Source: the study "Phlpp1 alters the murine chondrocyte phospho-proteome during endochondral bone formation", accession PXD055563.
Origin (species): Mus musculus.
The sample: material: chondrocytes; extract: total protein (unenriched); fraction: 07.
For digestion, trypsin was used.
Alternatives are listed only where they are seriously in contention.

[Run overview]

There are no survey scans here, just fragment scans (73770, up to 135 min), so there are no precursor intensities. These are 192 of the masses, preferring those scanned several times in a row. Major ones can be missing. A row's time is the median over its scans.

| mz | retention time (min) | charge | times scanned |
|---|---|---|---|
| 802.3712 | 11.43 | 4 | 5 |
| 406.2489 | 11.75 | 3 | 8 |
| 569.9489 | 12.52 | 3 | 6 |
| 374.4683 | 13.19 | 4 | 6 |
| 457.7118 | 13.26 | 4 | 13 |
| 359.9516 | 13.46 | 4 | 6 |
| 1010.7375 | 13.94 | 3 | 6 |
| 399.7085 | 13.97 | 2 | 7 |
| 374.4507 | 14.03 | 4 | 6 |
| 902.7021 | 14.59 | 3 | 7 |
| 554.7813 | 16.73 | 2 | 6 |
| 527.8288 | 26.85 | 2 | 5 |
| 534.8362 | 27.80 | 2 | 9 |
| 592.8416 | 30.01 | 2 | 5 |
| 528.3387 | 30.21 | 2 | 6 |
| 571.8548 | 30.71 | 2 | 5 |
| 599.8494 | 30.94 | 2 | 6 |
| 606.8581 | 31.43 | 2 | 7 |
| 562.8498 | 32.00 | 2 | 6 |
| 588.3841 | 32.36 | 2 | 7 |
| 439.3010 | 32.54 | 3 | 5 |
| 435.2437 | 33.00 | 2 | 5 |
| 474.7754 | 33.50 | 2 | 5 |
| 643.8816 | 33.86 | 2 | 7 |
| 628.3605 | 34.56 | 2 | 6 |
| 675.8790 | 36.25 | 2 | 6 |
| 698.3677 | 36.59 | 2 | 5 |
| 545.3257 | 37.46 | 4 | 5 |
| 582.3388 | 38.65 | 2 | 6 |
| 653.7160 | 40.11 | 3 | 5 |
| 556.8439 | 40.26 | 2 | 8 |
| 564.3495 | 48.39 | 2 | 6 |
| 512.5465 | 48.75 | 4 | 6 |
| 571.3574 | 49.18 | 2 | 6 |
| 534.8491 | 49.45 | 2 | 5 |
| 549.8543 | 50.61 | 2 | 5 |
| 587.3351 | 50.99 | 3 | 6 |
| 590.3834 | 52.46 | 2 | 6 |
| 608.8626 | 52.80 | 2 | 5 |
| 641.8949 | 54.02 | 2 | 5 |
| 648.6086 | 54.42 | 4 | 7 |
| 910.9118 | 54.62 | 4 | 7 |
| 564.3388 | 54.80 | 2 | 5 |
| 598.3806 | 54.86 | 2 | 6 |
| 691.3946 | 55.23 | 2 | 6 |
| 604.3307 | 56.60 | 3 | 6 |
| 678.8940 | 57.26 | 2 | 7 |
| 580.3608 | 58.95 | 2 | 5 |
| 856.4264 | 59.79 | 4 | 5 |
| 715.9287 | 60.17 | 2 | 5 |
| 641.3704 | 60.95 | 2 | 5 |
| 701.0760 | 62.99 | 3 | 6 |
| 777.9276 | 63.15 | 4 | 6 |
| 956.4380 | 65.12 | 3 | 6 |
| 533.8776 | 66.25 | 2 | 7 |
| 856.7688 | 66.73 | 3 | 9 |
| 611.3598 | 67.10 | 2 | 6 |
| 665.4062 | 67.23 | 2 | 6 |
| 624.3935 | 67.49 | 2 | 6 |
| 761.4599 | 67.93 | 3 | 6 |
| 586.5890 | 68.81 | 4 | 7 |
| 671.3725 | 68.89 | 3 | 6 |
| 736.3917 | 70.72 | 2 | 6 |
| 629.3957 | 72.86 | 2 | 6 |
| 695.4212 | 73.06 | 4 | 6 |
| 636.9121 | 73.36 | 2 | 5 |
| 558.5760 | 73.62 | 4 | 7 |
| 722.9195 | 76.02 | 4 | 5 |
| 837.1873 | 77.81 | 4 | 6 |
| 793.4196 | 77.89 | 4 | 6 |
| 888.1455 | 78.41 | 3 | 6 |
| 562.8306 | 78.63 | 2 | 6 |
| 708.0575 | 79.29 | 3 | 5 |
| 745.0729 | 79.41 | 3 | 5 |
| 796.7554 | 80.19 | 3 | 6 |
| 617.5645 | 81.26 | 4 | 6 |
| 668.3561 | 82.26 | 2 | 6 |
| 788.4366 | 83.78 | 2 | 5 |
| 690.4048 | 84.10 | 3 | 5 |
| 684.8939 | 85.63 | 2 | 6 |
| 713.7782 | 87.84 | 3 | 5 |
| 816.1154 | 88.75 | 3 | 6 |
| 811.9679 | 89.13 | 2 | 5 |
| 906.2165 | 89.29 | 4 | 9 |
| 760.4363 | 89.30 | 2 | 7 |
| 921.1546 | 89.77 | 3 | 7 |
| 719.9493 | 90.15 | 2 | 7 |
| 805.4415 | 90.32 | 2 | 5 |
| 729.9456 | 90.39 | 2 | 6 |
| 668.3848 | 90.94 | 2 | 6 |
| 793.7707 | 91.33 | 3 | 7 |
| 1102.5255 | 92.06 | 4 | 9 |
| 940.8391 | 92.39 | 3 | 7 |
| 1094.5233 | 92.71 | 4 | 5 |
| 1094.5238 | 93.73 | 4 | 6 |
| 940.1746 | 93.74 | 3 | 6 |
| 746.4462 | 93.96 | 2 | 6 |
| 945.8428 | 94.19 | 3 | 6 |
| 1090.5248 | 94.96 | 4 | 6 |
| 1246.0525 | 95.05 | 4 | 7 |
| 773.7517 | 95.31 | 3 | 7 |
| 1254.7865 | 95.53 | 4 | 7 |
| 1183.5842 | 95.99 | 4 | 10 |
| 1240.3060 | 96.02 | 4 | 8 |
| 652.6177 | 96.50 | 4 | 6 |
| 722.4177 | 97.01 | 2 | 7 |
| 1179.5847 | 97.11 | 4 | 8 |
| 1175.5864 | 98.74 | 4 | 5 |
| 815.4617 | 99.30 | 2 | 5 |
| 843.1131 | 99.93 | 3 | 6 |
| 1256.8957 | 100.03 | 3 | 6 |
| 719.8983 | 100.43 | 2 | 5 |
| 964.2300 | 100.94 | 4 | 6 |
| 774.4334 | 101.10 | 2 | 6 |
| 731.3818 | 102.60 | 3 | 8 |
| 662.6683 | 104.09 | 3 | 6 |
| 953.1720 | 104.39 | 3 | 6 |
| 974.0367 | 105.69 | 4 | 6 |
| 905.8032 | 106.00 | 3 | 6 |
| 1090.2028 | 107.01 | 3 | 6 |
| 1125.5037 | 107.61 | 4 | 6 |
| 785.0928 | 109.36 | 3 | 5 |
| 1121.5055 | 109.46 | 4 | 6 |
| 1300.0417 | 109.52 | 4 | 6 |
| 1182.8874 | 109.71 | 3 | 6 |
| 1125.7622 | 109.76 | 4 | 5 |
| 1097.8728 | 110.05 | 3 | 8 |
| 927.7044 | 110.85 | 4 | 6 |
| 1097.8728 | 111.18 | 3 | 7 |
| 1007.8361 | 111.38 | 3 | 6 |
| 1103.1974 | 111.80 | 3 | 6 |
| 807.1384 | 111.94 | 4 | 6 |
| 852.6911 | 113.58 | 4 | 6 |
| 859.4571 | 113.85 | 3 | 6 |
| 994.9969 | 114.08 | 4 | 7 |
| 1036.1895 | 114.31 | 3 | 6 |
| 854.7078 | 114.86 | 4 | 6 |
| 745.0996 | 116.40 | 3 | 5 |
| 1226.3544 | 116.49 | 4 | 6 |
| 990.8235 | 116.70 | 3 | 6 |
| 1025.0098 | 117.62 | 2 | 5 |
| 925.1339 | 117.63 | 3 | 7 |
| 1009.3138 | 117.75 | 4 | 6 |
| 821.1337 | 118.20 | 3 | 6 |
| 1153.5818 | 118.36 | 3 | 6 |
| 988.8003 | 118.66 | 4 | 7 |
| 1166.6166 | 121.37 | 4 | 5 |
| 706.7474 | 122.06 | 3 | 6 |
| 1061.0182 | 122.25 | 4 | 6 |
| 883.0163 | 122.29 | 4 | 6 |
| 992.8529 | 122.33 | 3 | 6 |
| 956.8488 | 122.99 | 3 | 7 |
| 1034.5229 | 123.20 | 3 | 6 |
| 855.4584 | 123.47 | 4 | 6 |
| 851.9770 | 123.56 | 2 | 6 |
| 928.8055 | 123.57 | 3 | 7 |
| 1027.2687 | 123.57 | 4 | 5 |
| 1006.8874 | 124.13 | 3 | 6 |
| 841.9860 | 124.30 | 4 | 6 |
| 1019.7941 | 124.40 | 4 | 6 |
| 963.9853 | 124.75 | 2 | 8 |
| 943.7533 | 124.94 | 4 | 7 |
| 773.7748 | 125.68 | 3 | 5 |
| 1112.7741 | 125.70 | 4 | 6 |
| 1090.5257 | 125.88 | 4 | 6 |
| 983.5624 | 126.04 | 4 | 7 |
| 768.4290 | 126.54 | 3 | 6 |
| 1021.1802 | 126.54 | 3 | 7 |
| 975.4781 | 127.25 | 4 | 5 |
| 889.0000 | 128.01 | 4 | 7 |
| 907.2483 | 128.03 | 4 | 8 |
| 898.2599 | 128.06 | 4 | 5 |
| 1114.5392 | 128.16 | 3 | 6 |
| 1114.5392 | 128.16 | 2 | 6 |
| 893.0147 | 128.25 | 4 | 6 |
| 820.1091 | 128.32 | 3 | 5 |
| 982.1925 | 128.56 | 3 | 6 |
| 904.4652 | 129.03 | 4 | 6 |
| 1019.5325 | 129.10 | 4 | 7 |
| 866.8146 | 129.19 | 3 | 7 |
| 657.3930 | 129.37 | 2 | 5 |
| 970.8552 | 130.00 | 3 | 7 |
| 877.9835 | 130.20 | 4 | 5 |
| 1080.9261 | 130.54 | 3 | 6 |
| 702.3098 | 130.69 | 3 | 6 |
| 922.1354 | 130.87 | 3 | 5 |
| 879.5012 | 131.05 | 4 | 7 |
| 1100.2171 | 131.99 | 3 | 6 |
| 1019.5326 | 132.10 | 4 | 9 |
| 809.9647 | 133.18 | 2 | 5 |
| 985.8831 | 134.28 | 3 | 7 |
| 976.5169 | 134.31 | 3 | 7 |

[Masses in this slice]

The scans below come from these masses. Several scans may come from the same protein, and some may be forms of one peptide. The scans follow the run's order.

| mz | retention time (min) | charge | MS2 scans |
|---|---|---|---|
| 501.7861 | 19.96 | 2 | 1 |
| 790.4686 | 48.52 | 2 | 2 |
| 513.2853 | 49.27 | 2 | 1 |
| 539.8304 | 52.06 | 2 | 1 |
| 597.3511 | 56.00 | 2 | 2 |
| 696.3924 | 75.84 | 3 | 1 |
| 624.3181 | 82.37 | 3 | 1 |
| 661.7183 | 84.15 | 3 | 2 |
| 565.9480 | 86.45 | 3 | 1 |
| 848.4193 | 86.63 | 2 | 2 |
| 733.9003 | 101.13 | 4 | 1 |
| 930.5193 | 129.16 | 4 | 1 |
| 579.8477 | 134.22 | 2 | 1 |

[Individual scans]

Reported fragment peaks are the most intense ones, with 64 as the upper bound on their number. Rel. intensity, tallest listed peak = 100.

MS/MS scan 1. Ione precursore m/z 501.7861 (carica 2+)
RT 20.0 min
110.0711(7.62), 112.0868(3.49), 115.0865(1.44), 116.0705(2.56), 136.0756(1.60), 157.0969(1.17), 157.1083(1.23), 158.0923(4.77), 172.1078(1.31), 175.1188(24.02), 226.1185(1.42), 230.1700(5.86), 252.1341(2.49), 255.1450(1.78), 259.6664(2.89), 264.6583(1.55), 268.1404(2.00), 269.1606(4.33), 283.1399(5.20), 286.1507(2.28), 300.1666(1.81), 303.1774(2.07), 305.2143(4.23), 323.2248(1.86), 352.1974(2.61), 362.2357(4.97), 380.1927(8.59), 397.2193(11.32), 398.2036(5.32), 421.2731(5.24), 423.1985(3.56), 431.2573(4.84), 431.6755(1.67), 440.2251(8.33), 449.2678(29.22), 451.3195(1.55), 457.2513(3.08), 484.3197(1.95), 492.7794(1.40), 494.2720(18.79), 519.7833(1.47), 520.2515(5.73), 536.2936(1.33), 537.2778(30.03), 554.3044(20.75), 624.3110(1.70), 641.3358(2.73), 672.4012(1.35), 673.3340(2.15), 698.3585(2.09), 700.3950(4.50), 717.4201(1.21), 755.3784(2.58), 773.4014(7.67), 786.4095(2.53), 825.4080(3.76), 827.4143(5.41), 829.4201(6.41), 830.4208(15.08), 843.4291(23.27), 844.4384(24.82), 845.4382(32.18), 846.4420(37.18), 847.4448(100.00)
Annotation: 112.0868 (immonium R-NH3), 157.1083 (y1-H2O), 158.0923 (y1-NH3), 175.1188 (y1), 252.1341 (int(PPG)), 283.1399 (int(PGGA)), 286.1507 (y3-NH3), 303.1774 (y3), 305.2143 (tag ion), 362.2357 (b1), 380.1927 (int(PPGGA)), 421.2731 (a2), 431.2573 (b2-H2O), 440.2251 (y5-NH3), 449.2678 (b2), 457.2513 (y5), 492.7794 (prec-H2O++), 537.2778 (y6-NH3), 554.3044 (y6), 624.3110 (y7-NH3), 641.3358 (y7), 672.4012 (a5), 700.3950 (b5)
Match: (+304.21)-GSPPGGAR 98%

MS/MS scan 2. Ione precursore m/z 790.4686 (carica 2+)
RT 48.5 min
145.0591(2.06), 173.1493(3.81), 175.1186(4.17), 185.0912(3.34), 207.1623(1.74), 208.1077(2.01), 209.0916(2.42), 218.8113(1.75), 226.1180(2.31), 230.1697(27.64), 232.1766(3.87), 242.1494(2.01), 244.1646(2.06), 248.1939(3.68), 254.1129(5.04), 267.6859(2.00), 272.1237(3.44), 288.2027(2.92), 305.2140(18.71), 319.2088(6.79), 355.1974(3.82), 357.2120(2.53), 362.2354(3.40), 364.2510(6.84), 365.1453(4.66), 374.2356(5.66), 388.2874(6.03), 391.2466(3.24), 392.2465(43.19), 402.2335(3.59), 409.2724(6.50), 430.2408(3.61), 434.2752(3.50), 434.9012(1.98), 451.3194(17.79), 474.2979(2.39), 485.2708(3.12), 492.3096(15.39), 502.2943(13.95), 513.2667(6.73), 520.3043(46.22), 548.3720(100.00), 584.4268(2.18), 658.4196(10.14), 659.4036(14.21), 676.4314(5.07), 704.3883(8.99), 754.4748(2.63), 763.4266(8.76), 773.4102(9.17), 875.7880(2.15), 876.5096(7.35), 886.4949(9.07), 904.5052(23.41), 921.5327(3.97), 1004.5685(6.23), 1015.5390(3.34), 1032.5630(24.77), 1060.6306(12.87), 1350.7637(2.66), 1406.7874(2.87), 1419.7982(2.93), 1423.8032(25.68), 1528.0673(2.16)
Annotation: 185.0912 (int(PS)), 226.1180 (int(QP)), 242.1494 (int(LQ)), 254.1129 (int(PSS-H2O)), 272.1237 (int(PSS)), 305.2140 (tag ion), 364.2510 (a1), 392.2465 (b1), 451.3194 (y1), 492.3096 (a2), 502.2943 (b2-H2O), 513.2667 (int(PSSLQ)), 520.3043 (b2), 548.3720 (y2), 658.4196 (y3-H2O), 659.4036 (y3-NH3), 676.4314 (y3), 704.3883 (b4), 773.4102 (b5-H2O), 876.5096 (a6), 886.4949 (b6-H2O), 904.5052 (b6), 1004.5685 (a7), 1015.5390 (b7-NH3), 1032.5630 (b7), 1060.6306 (y7)
Match: (+304.21)-SQPSSLQPK(+304.21) 99%

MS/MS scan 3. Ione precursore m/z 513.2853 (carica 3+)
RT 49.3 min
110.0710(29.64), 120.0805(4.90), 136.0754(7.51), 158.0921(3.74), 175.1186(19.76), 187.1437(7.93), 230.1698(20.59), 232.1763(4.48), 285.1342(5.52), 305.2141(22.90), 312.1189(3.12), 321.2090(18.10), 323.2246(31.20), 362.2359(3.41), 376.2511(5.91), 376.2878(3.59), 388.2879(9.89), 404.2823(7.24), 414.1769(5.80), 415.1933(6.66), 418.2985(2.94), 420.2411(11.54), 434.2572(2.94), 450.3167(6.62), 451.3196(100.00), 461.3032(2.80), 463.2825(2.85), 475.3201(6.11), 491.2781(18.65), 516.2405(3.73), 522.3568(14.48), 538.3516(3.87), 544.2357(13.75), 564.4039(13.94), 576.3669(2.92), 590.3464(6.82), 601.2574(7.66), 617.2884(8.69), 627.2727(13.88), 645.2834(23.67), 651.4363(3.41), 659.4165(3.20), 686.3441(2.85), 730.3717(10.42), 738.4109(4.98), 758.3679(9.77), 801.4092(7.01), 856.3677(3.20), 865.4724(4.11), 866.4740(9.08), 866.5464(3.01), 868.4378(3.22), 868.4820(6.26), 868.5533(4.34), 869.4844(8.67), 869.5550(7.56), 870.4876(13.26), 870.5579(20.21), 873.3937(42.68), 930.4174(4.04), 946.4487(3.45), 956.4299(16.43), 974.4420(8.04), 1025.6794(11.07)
Annotation: 305.2141 (tag ion), 415.1933 (b3), 451.3196 (y1), 516.2405 (a4), 544.2357 (b4), 564.4039 (y2), 617.2884 (a5), 627.2727 (b5-H2O), 645.2834 (b5), 730.3717 (a6), 758.3679 (b6), 856.3677 (b7-NH3), 873.3937 (b7), 946.4487 (a8), 956.4299 (b8-H2O), 974.4420 (b8)
Match: REEETLDTIK(+304.21) 99%

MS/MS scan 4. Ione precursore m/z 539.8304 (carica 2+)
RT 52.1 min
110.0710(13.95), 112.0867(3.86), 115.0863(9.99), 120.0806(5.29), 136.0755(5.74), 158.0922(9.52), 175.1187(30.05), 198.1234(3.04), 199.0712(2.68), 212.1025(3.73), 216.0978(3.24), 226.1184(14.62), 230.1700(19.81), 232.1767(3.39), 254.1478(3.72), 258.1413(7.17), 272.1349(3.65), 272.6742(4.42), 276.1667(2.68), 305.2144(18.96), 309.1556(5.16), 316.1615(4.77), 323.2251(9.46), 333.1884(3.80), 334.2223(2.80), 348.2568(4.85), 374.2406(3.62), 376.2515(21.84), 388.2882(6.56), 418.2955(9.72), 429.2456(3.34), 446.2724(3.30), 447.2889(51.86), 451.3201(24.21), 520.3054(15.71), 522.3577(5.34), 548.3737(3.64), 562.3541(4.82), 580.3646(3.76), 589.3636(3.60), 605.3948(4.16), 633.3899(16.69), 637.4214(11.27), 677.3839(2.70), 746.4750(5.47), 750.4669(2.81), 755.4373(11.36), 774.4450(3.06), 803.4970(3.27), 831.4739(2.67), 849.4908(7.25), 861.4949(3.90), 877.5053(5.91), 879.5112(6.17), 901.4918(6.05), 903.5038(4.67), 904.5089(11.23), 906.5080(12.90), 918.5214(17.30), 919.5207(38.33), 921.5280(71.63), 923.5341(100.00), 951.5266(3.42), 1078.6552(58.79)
Annotation: 112.0867 (immonium R-NH3), 158.0922 (y1-NH3), 175.1187 (y1), 276.1667 (y2), 305.2144 (tag ion), 316.1615 (y3-NH3), 333.1884 (y3), 429.2456 (y4-NH3), 446.2724 (y4), 520.3054 (b3), 605.3948 (a4), 633.3899 (b4), 746.4750 (b5), 803.4970 (b6), 1078.6552 (prec)
Match: (+304.21)-GGTILGTR 90%

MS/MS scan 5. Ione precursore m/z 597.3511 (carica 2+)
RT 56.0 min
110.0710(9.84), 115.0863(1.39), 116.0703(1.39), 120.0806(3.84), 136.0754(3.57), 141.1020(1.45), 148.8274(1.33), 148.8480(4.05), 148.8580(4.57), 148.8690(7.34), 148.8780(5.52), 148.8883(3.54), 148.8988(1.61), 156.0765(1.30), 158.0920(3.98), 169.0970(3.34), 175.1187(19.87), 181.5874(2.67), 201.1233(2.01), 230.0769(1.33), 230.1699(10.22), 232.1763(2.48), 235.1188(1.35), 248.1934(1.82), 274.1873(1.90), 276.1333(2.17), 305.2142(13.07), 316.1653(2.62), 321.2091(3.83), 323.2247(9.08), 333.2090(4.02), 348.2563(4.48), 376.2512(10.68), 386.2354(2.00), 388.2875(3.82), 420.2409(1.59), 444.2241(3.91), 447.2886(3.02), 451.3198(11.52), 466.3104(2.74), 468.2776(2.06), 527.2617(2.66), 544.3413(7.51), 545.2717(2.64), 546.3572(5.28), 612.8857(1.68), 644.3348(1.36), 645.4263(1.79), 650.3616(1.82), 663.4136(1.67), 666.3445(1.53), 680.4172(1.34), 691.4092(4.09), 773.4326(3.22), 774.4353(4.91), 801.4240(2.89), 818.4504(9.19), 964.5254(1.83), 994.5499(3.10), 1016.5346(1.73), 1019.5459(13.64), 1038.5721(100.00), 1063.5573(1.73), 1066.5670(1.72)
Annotation: 120.0806 (immonium F), 158.0920 (y1-NH3), 175.1187 (y1), 274.1873 (y2), 305.2142 (tag ion), 348.2563 (a1), 376.2512 (b1), 544.3413 (b3), 650.3616 (y5), 663.4136 (a4), 691.4092 (b4), 801.4240 (y7-NH3), 818.4504 (y7)
Match: (+304.21)-APAFQTVR 95%

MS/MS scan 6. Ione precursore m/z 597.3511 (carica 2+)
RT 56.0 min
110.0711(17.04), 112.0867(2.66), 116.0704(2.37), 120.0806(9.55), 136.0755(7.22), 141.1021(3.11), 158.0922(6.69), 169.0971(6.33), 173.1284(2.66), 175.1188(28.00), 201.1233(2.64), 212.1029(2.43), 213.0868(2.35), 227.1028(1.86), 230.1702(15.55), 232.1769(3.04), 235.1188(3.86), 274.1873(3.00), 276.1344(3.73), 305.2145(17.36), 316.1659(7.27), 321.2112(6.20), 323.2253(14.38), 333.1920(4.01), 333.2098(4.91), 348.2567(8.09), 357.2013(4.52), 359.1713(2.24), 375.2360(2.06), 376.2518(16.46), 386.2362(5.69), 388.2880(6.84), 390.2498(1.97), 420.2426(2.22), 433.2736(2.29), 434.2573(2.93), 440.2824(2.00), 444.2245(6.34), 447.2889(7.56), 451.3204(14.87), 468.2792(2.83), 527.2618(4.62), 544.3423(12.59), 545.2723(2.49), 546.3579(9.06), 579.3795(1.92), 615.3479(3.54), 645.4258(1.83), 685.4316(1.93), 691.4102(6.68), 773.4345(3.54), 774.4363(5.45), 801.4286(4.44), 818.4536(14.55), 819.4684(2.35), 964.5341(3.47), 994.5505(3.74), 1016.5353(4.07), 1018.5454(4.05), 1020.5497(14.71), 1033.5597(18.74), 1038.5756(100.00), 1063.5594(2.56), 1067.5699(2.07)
Same precursor as scan 5 and at about the same time. Recurring here: scan 5's b1, b3, b4, y1, y2 and y7.
Annotation: 112.0867 (immonium R-NH3), 120.0806 (immonium F), 158.0922 (y1-NH3), 175.1188 (y1), 274.1873 (y2), 305.2145 (tag ion), 316.1659 (int(PAF)), 348.2567 (a1), 375.2360 (y3), 376.2518 (b1), 444.2245 (int(PAFQ)), 544.3423 (b3), 545.2723 (int(PAFQT)), 691.4102 (b4), 801.4286 (y7-NH3), 818.4536 (y7), 819.4684 (b5)
Match: (+304.21)-APAFQTVR 98%

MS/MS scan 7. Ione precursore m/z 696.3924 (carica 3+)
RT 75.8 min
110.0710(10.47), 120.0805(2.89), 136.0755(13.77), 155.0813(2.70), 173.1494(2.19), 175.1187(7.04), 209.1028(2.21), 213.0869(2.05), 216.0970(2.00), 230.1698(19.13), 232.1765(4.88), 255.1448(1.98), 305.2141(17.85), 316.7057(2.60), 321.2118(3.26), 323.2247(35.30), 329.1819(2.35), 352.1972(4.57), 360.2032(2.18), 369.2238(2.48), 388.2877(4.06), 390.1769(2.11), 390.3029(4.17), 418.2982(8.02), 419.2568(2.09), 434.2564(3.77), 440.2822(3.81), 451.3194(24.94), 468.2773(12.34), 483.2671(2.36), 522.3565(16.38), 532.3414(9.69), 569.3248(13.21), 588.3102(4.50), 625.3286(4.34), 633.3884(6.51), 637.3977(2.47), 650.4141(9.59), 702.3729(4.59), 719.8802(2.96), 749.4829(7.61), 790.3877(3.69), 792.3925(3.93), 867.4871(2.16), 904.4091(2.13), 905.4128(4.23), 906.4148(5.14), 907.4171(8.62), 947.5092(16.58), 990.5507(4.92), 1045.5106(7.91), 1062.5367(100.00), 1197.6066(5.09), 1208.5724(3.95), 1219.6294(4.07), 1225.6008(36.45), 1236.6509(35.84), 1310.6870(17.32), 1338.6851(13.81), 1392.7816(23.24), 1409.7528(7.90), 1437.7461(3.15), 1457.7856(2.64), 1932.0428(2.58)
Annotation: 136.0755 (immonium Y), 305.2141 (tag ion), 360.2032 (b3++), 434.2564 (b1), 451.3194 (y1), 522.3565 (y2), 633.3884 (y3-NH3), 650.4141 (y3), 702.3729 (b3-NH3), 749.4829 (y4), 947.5092 (b5), 1045.5106 (b6-NH3), 1062.5367 (b6), 1197.6066 (a7), 1208.5724 (b7-NH3), 1225.6008 (b7), 1310.6870 (a8), 1338.6851 (b8), 1409.7528 (a9), 1437.7461 (b9)
Match: (+304.21)-EREIDDYIVQAK(+304.21) 99%

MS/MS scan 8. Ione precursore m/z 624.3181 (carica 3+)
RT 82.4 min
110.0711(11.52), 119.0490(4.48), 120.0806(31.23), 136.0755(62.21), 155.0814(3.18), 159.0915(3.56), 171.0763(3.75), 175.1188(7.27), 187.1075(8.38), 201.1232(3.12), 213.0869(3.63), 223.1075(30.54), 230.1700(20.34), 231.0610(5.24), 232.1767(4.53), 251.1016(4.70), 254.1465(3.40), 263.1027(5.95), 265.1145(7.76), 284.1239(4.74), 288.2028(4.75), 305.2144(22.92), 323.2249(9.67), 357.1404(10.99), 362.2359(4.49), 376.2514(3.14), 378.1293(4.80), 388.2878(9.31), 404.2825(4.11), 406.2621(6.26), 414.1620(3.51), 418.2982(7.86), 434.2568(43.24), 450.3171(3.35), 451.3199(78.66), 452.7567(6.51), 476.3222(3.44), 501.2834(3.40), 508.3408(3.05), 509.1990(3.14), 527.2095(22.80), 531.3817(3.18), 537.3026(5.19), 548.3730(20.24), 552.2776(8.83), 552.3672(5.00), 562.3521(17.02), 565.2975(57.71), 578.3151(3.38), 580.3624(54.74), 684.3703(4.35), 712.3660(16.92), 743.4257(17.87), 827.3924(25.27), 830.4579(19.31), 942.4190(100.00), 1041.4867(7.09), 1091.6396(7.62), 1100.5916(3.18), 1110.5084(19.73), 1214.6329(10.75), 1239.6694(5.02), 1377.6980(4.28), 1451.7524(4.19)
Annotation: 120.0806 (immonium F), 136.0755 (immonium Y), 187.1075 (int(VS)), 223.1075 (int(SY-CO)), 231.0610 (int(DD)), 251.1016 (int(SY)), 263.1027 (int(FD)), 305.2144 (tag ion), 378.1293 (int(FDD)), 406.2621 (a1), 434.2568 (b1), 451.3199 (y1), 537.3026 (a2), 562.3521 (y2-H2O), 565.2975 (b2), 580.3624 (y2), 684.3703 (a3), 712.3660 (b3), 743.4257 (y3), 827.3924 (b4), 830.4579 (y4), 942.4190 (b5), 1041.4867 (b6), 1110.5084 (b7-H2O)
Match: (+304.21)-EMFDDVSYEK(+304.21) 99%

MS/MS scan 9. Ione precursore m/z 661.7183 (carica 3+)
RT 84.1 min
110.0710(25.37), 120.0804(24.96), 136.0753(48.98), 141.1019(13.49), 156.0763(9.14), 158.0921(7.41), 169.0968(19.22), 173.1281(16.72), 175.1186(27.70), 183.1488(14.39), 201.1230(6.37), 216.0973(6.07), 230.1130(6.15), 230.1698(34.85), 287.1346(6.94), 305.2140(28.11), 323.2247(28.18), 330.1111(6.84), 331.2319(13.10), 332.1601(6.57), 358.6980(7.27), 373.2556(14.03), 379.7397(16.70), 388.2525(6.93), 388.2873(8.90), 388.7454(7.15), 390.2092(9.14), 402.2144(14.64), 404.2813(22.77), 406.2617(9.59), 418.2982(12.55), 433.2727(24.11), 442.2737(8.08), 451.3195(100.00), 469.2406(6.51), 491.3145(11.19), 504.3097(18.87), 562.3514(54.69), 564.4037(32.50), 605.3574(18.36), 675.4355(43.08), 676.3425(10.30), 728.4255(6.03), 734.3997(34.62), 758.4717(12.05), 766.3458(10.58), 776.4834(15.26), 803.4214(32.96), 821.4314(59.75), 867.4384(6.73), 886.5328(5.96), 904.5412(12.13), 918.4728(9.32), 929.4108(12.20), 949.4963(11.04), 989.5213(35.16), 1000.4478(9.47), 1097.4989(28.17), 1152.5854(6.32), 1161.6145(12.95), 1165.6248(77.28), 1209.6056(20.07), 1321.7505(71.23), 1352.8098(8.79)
Annotation: 136.0753 (immonium Y), 305.2140 (tag ion), 331.2319 (y3++), 332.1601 (int(PAY)), 433.2727 (b1), 451.3195 (y1), 504.3097 (b2), 564.4037 (y2), 605.3574 (b3), 734.3997 (b4), 803.4214 (b5-H2O), 821.4314 (b5), 989.5213 (b7), 1152.5854 (b8), 1209.6056 (b9)
Match: (+304.21)-QATESPAYGIPLK(+304.21) 99%

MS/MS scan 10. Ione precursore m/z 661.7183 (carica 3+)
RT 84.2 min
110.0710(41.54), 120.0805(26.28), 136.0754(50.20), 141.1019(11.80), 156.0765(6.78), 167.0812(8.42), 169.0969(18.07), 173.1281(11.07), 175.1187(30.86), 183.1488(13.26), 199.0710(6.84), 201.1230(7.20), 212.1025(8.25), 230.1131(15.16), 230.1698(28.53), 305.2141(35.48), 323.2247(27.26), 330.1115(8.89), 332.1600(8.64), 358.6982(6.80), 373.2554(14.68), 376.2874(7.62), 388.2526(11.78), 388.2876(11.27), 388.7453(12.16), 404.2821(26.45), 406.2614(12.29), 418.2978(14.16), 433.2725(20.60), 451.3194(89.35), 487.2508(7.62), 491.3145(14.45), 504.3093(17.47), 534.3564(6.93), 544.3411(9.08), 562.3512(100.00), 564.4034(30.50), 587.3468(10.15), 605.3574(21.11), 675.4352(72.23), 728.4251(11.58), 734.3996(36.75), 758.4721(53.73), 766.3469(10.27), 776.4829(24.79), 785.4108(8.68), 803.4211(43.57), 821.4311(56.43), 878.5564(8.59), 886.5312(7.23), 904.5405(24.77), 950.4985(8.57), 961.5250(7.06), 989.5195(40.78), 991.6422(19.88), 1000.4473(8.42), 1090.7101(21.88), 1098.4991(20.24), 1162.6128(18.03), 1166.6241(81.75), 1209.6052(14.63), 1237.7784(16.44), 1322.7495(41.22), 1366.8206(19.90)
The same precursor as scan 9 and at about the same time. Recurring here: that scan's b2, b3, b4, b5, b7, b9, y1 and y2.
Annotation: 136.0754 (immonium Y), 305.2141 (tag ion), 332.1600 (int(PAY)), 433.2725 (b1), 451.3194 (y1), 504.3093 (b2), 564.4034 (y2), 587.3468 (b3-H2O), 605.3574 (b3), 734.3996 (b4), 803.4211 (b5-H2O), 821.4311 (b5), 961.5250 (a7), 989.5195 (b7), 1209.6052 (b9)
Match: (+304.21)-QATESPAYGIPLK(+304.21) 99%

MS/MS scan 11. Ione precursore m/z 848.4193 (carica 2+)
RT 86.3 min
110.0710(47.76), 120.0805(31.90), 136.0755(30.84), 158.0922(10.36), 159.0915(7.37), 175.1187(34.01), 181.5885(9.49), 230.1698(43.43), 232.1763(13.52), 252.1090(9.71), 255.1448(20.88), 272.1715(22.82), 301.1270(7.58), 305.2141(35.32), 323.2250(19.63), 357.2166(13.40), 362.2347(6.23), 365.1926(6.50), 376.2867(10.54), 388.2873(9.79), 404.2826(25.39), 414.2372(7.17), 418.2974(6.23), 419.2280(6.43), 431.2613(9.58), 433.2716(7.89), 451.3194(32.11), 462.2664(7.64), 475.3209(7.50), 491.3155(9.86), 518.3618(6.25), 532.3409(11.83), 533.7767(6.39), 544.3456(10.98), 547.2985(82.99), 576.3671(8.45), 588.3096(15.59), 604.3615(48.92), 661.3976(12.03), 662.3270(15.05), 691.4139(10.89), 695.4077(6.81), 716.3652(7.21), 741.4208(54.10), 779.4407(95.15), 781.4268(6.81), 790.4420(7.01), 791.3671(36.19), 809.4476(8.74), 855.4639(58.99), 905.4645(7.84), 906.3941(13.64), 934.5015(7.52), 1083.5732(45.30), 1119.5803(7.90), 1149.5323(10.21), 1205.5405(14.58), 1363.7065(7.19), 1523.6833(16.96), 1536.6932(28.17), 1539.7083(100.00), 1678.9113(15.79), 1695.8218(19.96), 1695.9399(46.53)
Annotation: 120.0805 (immonium F), 158.0922 (y1-NH3), 159.0915 (immonium W), 175.1187 (y1), 255.1448 (y2-NH3), 272.1715 (y2), 305.2141 (tag ion), 547.2985 (y4), 661.3976 (b3), 662.3270 (y5), 790.4420 (b4), 791.3671 (y6), 905.4645 (b5), 906.3941 (y7), 1149.5323 (b7), 1205.5405 (y10), 1695.8218 (prec)
Match: (+304.21)-WGLEDEDFQPR 99%

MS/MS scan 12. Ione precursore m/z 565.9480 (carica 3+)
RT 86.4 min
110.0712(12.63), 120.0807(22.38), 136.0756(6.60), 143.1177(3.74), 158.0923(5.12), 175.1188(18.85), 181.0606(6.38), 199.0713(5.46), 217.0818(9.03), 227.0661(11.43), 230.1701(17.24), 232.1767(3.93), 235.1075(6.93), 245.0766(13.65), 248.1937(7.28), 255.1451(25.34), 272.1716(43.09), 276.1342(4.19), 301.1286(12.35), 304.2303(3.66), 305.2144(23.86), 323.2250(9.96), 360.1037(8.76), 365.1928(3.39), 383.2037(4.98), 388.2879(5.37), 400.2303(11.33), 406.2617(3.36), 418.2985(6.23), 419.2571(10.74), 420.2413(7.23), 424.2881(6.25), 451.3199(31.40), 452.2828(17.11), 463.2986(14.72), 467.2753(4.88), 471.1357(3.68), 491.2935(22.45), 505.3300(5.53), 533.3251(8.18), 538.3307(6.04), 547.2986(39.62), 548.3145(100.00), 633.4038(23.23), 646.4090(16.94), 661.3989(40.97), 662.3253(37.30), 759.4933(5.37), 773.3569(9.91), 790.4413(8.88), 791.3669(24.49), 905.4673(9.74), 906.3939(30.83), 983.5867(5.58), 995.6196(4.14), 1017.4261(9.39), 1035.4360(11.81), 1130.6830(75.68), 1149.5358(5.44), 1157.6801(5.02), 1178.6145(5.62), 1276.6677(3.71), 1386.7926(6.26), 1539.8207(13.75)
The same neutral mass as scan 11, in a different charge state and at about the same time. Shared peaks include that scan's b5, b7, y1, y2, y4, y5, y6 and y7.
Annotation: 120.0807 (immonium F), 158.0923 (y1-NH3), 175.1188 (y1), 217.0818 (int(ED-CO)), 227.0661 (int(ED-H2O)), 245.0766 (int(ED)), 255.1451 (y2-NH3), 272.1716 (y2), 276.1342 (int(FQ)), 305.2144 (tag ion), 360.1037 (int(DED)), 383.2037 (y3-NH3), 400.2303 (y3), 463.2986 (a1), 491.2935 (b1), 547.2986 (y4), 548.3145 (b2), 633.4038 (a3), 661.3989 (b3), 662.3253 (y5), 773.3569 (y6-H2O), 790.4413 (b4), 791.3669 (y6), 905.4673 (b5), 906.3939 (y7), 1017.4261 (y8-H2O), 1035.4360 (y8), 1149.5358 (b7)
Match: (+304.21)-WGLEDEDFQPR 99%

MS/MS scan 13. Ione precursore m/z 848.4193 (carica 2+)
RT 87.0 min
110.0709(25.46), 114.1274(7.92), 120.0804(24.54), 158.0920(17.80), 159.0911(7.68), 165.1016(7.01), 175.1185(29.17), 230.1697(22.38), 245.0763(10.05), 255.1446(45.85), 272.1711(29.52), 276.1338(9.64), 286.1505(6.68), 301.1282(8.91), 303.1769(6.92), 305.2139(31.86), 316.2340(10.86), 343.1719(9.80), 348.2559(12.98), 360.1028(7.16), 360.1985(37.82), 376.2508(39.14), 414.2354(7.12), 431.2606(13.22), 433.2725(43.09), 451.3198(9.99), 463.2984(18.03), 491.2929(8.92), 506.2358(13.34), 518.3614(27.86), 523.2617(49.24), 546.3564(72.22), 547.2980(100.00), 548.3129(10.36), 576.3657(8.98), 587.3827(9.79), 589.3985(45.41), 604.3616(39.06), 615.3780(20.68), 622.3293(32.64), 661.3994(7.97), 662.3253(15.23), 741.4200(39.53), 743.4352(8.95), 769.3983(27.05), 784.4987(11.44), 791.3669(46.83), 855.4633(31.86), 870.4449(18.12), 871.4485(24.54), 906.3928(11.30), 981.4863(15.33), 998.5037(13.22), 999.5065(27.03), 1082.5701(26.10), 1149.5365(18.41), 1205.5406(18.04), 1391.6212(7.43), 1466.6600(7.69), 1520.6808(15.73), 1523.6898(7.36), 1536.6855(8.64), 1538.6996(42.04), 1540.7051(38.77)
Same precursor as scan 11. Recurring here: scan 11's b7, y1, y2, y4, y5, y6, y7 and y10.
Annotation: 120.0804 (immonium F), 158.0920 (y1-NH3), 159.0911 (immonium W), 175.1185 (y1), 255.1446 (y2-NH3), 272.1711 (y2), 305.2139 (tag ion), 360.1028 (int(DED)), 463.2984 (a1), 491.2929 (b1), 547.2980 (y4), 548.3129 (b2), 661.3994 (b3), 662.3253 (y5), 791.3669 (y6), 906.3928 (y7), 1149.5365 (b7), 1205.5406 (y10)
Match: (+304.21)-WGLEDEDFQPR 99%

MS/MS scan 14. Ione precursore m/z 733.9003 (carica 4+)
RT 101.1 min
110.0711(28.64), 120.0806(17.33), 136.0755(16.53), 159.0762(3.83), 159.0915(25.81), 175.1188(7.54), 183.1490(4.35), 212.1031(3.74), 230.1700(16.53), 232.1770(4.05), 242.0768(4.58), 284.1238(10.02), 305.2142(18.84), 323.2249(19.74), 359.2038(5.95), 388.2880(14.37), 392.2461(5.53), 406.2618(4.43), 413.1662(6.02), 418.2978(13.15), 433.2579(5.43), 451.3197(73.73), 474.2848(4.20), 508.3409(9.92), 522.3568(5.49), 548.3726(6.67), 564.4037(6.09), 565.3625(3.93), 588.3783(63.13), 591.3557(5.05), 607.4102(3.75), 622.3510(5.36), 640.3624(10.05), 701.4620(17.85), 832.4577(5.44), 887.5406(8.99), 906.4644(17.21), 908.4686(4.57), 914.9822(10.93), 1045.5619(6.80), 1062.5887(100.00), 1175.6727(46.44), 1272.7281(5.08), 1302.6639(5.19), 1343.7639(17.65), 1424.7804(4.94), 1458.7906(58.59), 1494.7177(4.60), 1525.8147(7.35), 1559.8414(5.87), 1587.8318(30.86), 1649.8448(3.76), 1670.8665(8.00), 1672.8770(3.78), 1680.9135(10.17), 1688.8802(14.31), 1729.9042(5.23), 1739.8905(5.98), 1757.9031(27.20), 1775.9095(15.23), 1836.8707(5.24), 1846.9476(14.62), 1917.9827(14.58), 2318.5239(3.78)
Annotation: 110.0711 (immonium H), 120.0806 (immonium F), 159.0762 (int(SA)), 159.0915 (immonium W), 284.1238 (int(PAD)), 305.2142 (tag ion), 413.1662 (int(PADE)), 451.3197 (y1), 474.2848 (b5++), 588.3783 (y2), 591.3557 (b2-NH3), 701.4620 (y3), 887.5406 (y4), 1045.5619 (b6-NH3), 1062.5887 (b6), 1175.6727 (b7), 1272.7281 (b8), 1343.7639 (b9), 1458.7906 (b10), 1559.8414 (a11), 1587.8318 (b11), 1670.8665 (b12-H2O), 1688.8802 (b12), 1739.8905 (y13-H2O), 1757.9031 (y13), 1775.9095 (b13), 1846.9476 (b14), 1917.9827 (b15)
Match: (+304.21)-RFPLEDIPADETSAAQWLHK(+304.21) 99%

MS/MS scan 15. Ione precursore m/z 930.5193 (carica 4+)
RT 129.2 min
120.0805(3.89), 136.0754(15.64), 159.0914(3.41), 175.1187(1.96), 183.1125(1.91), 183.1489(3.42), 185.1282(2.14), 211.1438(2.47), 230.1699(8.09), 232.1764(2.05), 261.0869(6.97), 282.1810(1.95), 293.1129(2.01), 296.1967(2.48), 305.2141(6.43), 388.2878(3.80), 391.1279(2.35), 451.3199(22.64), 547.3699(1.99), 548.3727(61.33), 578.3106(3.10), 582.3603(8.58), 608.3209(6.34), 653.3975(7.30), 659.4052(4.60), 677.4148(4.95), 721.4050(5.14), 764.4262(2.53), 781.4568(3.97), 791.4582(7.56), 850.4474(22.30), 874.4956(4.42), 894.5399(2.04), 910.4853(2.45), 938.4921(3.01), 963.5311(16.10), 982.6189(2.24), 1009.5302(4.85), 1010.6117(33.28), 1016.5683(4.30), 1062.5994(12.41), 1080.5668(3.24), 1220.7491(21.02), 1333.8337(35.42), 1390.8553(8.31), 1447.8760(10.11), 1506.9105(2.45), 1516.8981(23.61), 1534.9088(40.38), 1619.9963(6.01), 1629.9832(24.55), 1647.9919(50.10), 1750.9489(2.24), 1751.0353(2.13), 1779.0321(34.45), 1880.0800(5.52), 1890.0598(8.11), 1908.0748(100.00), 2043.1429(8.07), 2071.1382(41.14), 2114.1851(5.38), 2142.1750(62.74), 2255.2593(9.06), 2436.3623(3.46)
Annotation: 136.0754 (immonium Y), 183.1489 (int(PL-CO)), 185.1282 (int(AI)), 211.1438 (int(PL)), 293.1129 (int(EY)), 305.2141 (tag ion), 391.1279 (int(M(+15.99)NE)), 451.3199 (y1), 548.3727 (y2), 578.3106 (b3), 659.4052 (y3-H2O), 677.4148 (y3), 791.4582 (y4), 874.4956 (y5-CH4SO), 938.4921 (y5), 982.6189 (a4), 1009.5302 (y6), 1010.6117 (b4), 1016.5683 (y7-CH4SO), 1080.5668 (y7), 1220.7491 (b6), 1333.8337 (b7), 1390.8553 (b8), 1447.8760 (b9), 1506.9105 (a10), 1516.8981 (b10-H2O), 1534.9088 (b10), 1619.9963 (a11), 1629.9832 (b11-H2O), 1647.9919 (b11), 1751.0353 (a12), 1779.0321 (b12), 1880.0800 (a13), 1890.0598 (b13-H2O), 1908.0748 (b13), 2043.1429 (a14), 2071.1382 (b14), 2114.1851 (a15), 2142.1750 (b15), 2255.2593 (b16)
Match: (+304.21)-SGEK(+304.21)PLLGGSLMEYAILSAIAAM(+15.99)NEPK(+304.21) 99%
Probable co-eluting peptide: (+304.21)-DSTLELVPIATQNYEAWLGQEYLQAMK(+304.21) [z=4] - 582.3603 (y2), 608.3209 (b3), 653.3975 (y3), 721.4050 (b4), 781.4568 (y4), 850.4474 (b5), 894.5399 (y5), 963.5311 (b6), 1062.5994 (b7)

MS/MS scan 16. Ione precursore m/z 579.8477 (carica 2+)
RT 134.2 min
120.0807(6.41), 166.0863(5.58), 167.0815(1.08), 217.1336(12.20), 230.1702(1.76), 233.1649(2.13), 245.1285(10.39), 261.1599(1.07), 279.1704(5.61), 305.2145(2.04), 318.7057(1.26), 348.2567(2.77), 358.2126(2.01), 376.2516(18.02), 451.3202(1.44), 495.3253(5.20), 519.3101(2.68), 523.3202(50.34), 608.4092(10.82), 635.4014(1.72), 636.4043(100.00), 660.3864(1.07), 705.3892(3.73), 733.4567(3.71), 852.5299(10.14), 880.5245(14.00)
Annotation: 120.0807 (immonium F), 166.0863 (y1), 217.1336 (int(PF-CO)), 245.1285 (int(PF)), 261.1599 (y2-H2O), 279.1704 (y2), 305.2145 (tag ion), 348.2567 (a1), 358.2126 (int(FLP)), 376.2516 (b1), 495.3253 (a2), 523.3202 (b2), 608.4092 (a3), 636.4043 (b3), 733.4567 (b4), 852.5299 (a5), 880.5245 (b5)
Match: (+304.21)-AFLPFLF 99%

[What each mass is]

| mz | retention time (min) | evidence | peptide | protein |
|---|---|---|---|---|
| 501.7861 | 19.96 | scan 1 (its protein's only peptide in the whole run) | (+304.21)-GSPPGGAR | Rapgef4 (rests on one peptide) |
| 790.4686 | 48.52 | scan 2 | (+304.21)-SQPSSLQPK(+304.21) | Ubap2 |
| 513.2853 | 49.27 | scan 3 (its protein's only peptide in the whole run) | REEETLDTIK(+304.21) | Ddx19a (rests on one peptide) |
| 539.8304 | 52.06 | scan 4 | (+304.21)-GGTILGTR | Slc4a1ap |
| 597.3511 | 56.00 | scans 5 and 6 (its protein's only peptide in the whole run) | (+304.21)-APAFQTVR | Phrf1 (rests on one peptide) |
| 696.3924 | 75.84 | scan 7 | (+304.21)-EREIDDYIVQAK(+304.21) | Reep3 |
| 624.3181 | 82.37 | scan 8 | (+304.21)-EMFDDVSYEK(+304.21) | Erap1 |
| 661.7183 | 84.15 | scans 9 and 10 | (+304.21)-QATESPAYGIPLK(+304.21) | Reep3 |
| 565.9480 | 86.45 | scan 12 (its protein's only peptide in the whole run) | (+304.21)-WGLEDEDFQPR | P3h4 (rests on one peptide) |
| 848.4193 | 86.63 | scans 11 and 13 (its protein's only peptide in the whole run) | (+304.21)-WGLEDEDFQPR | P3h4 (rests on one peptide) |
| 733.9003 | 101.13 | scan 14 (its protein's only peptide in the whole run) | (+304.21)-RFPLEDIPADETSAAQWLHK(+304.21) | Agpat3 (rests on one peptide) |
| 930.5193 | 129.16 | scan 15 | (+304.21)-SGEK(+304.21)PLLGGSLMEYAILSAIAAM(+15.99)NEPK(+304.21) | Hp1bp3 |
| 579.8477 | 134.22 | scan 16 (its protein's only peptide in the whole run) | (+304.21)-AFLPFLF | Srd5a3 (rests on one peptide) |

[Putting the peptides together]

- Scans 7, 9 and 10: 2 peptides of Receptor expression-enhancing protein 3 (Reep3, Q99KK1). These scans cover residues 100-111 and 182-194 of its 254 residues.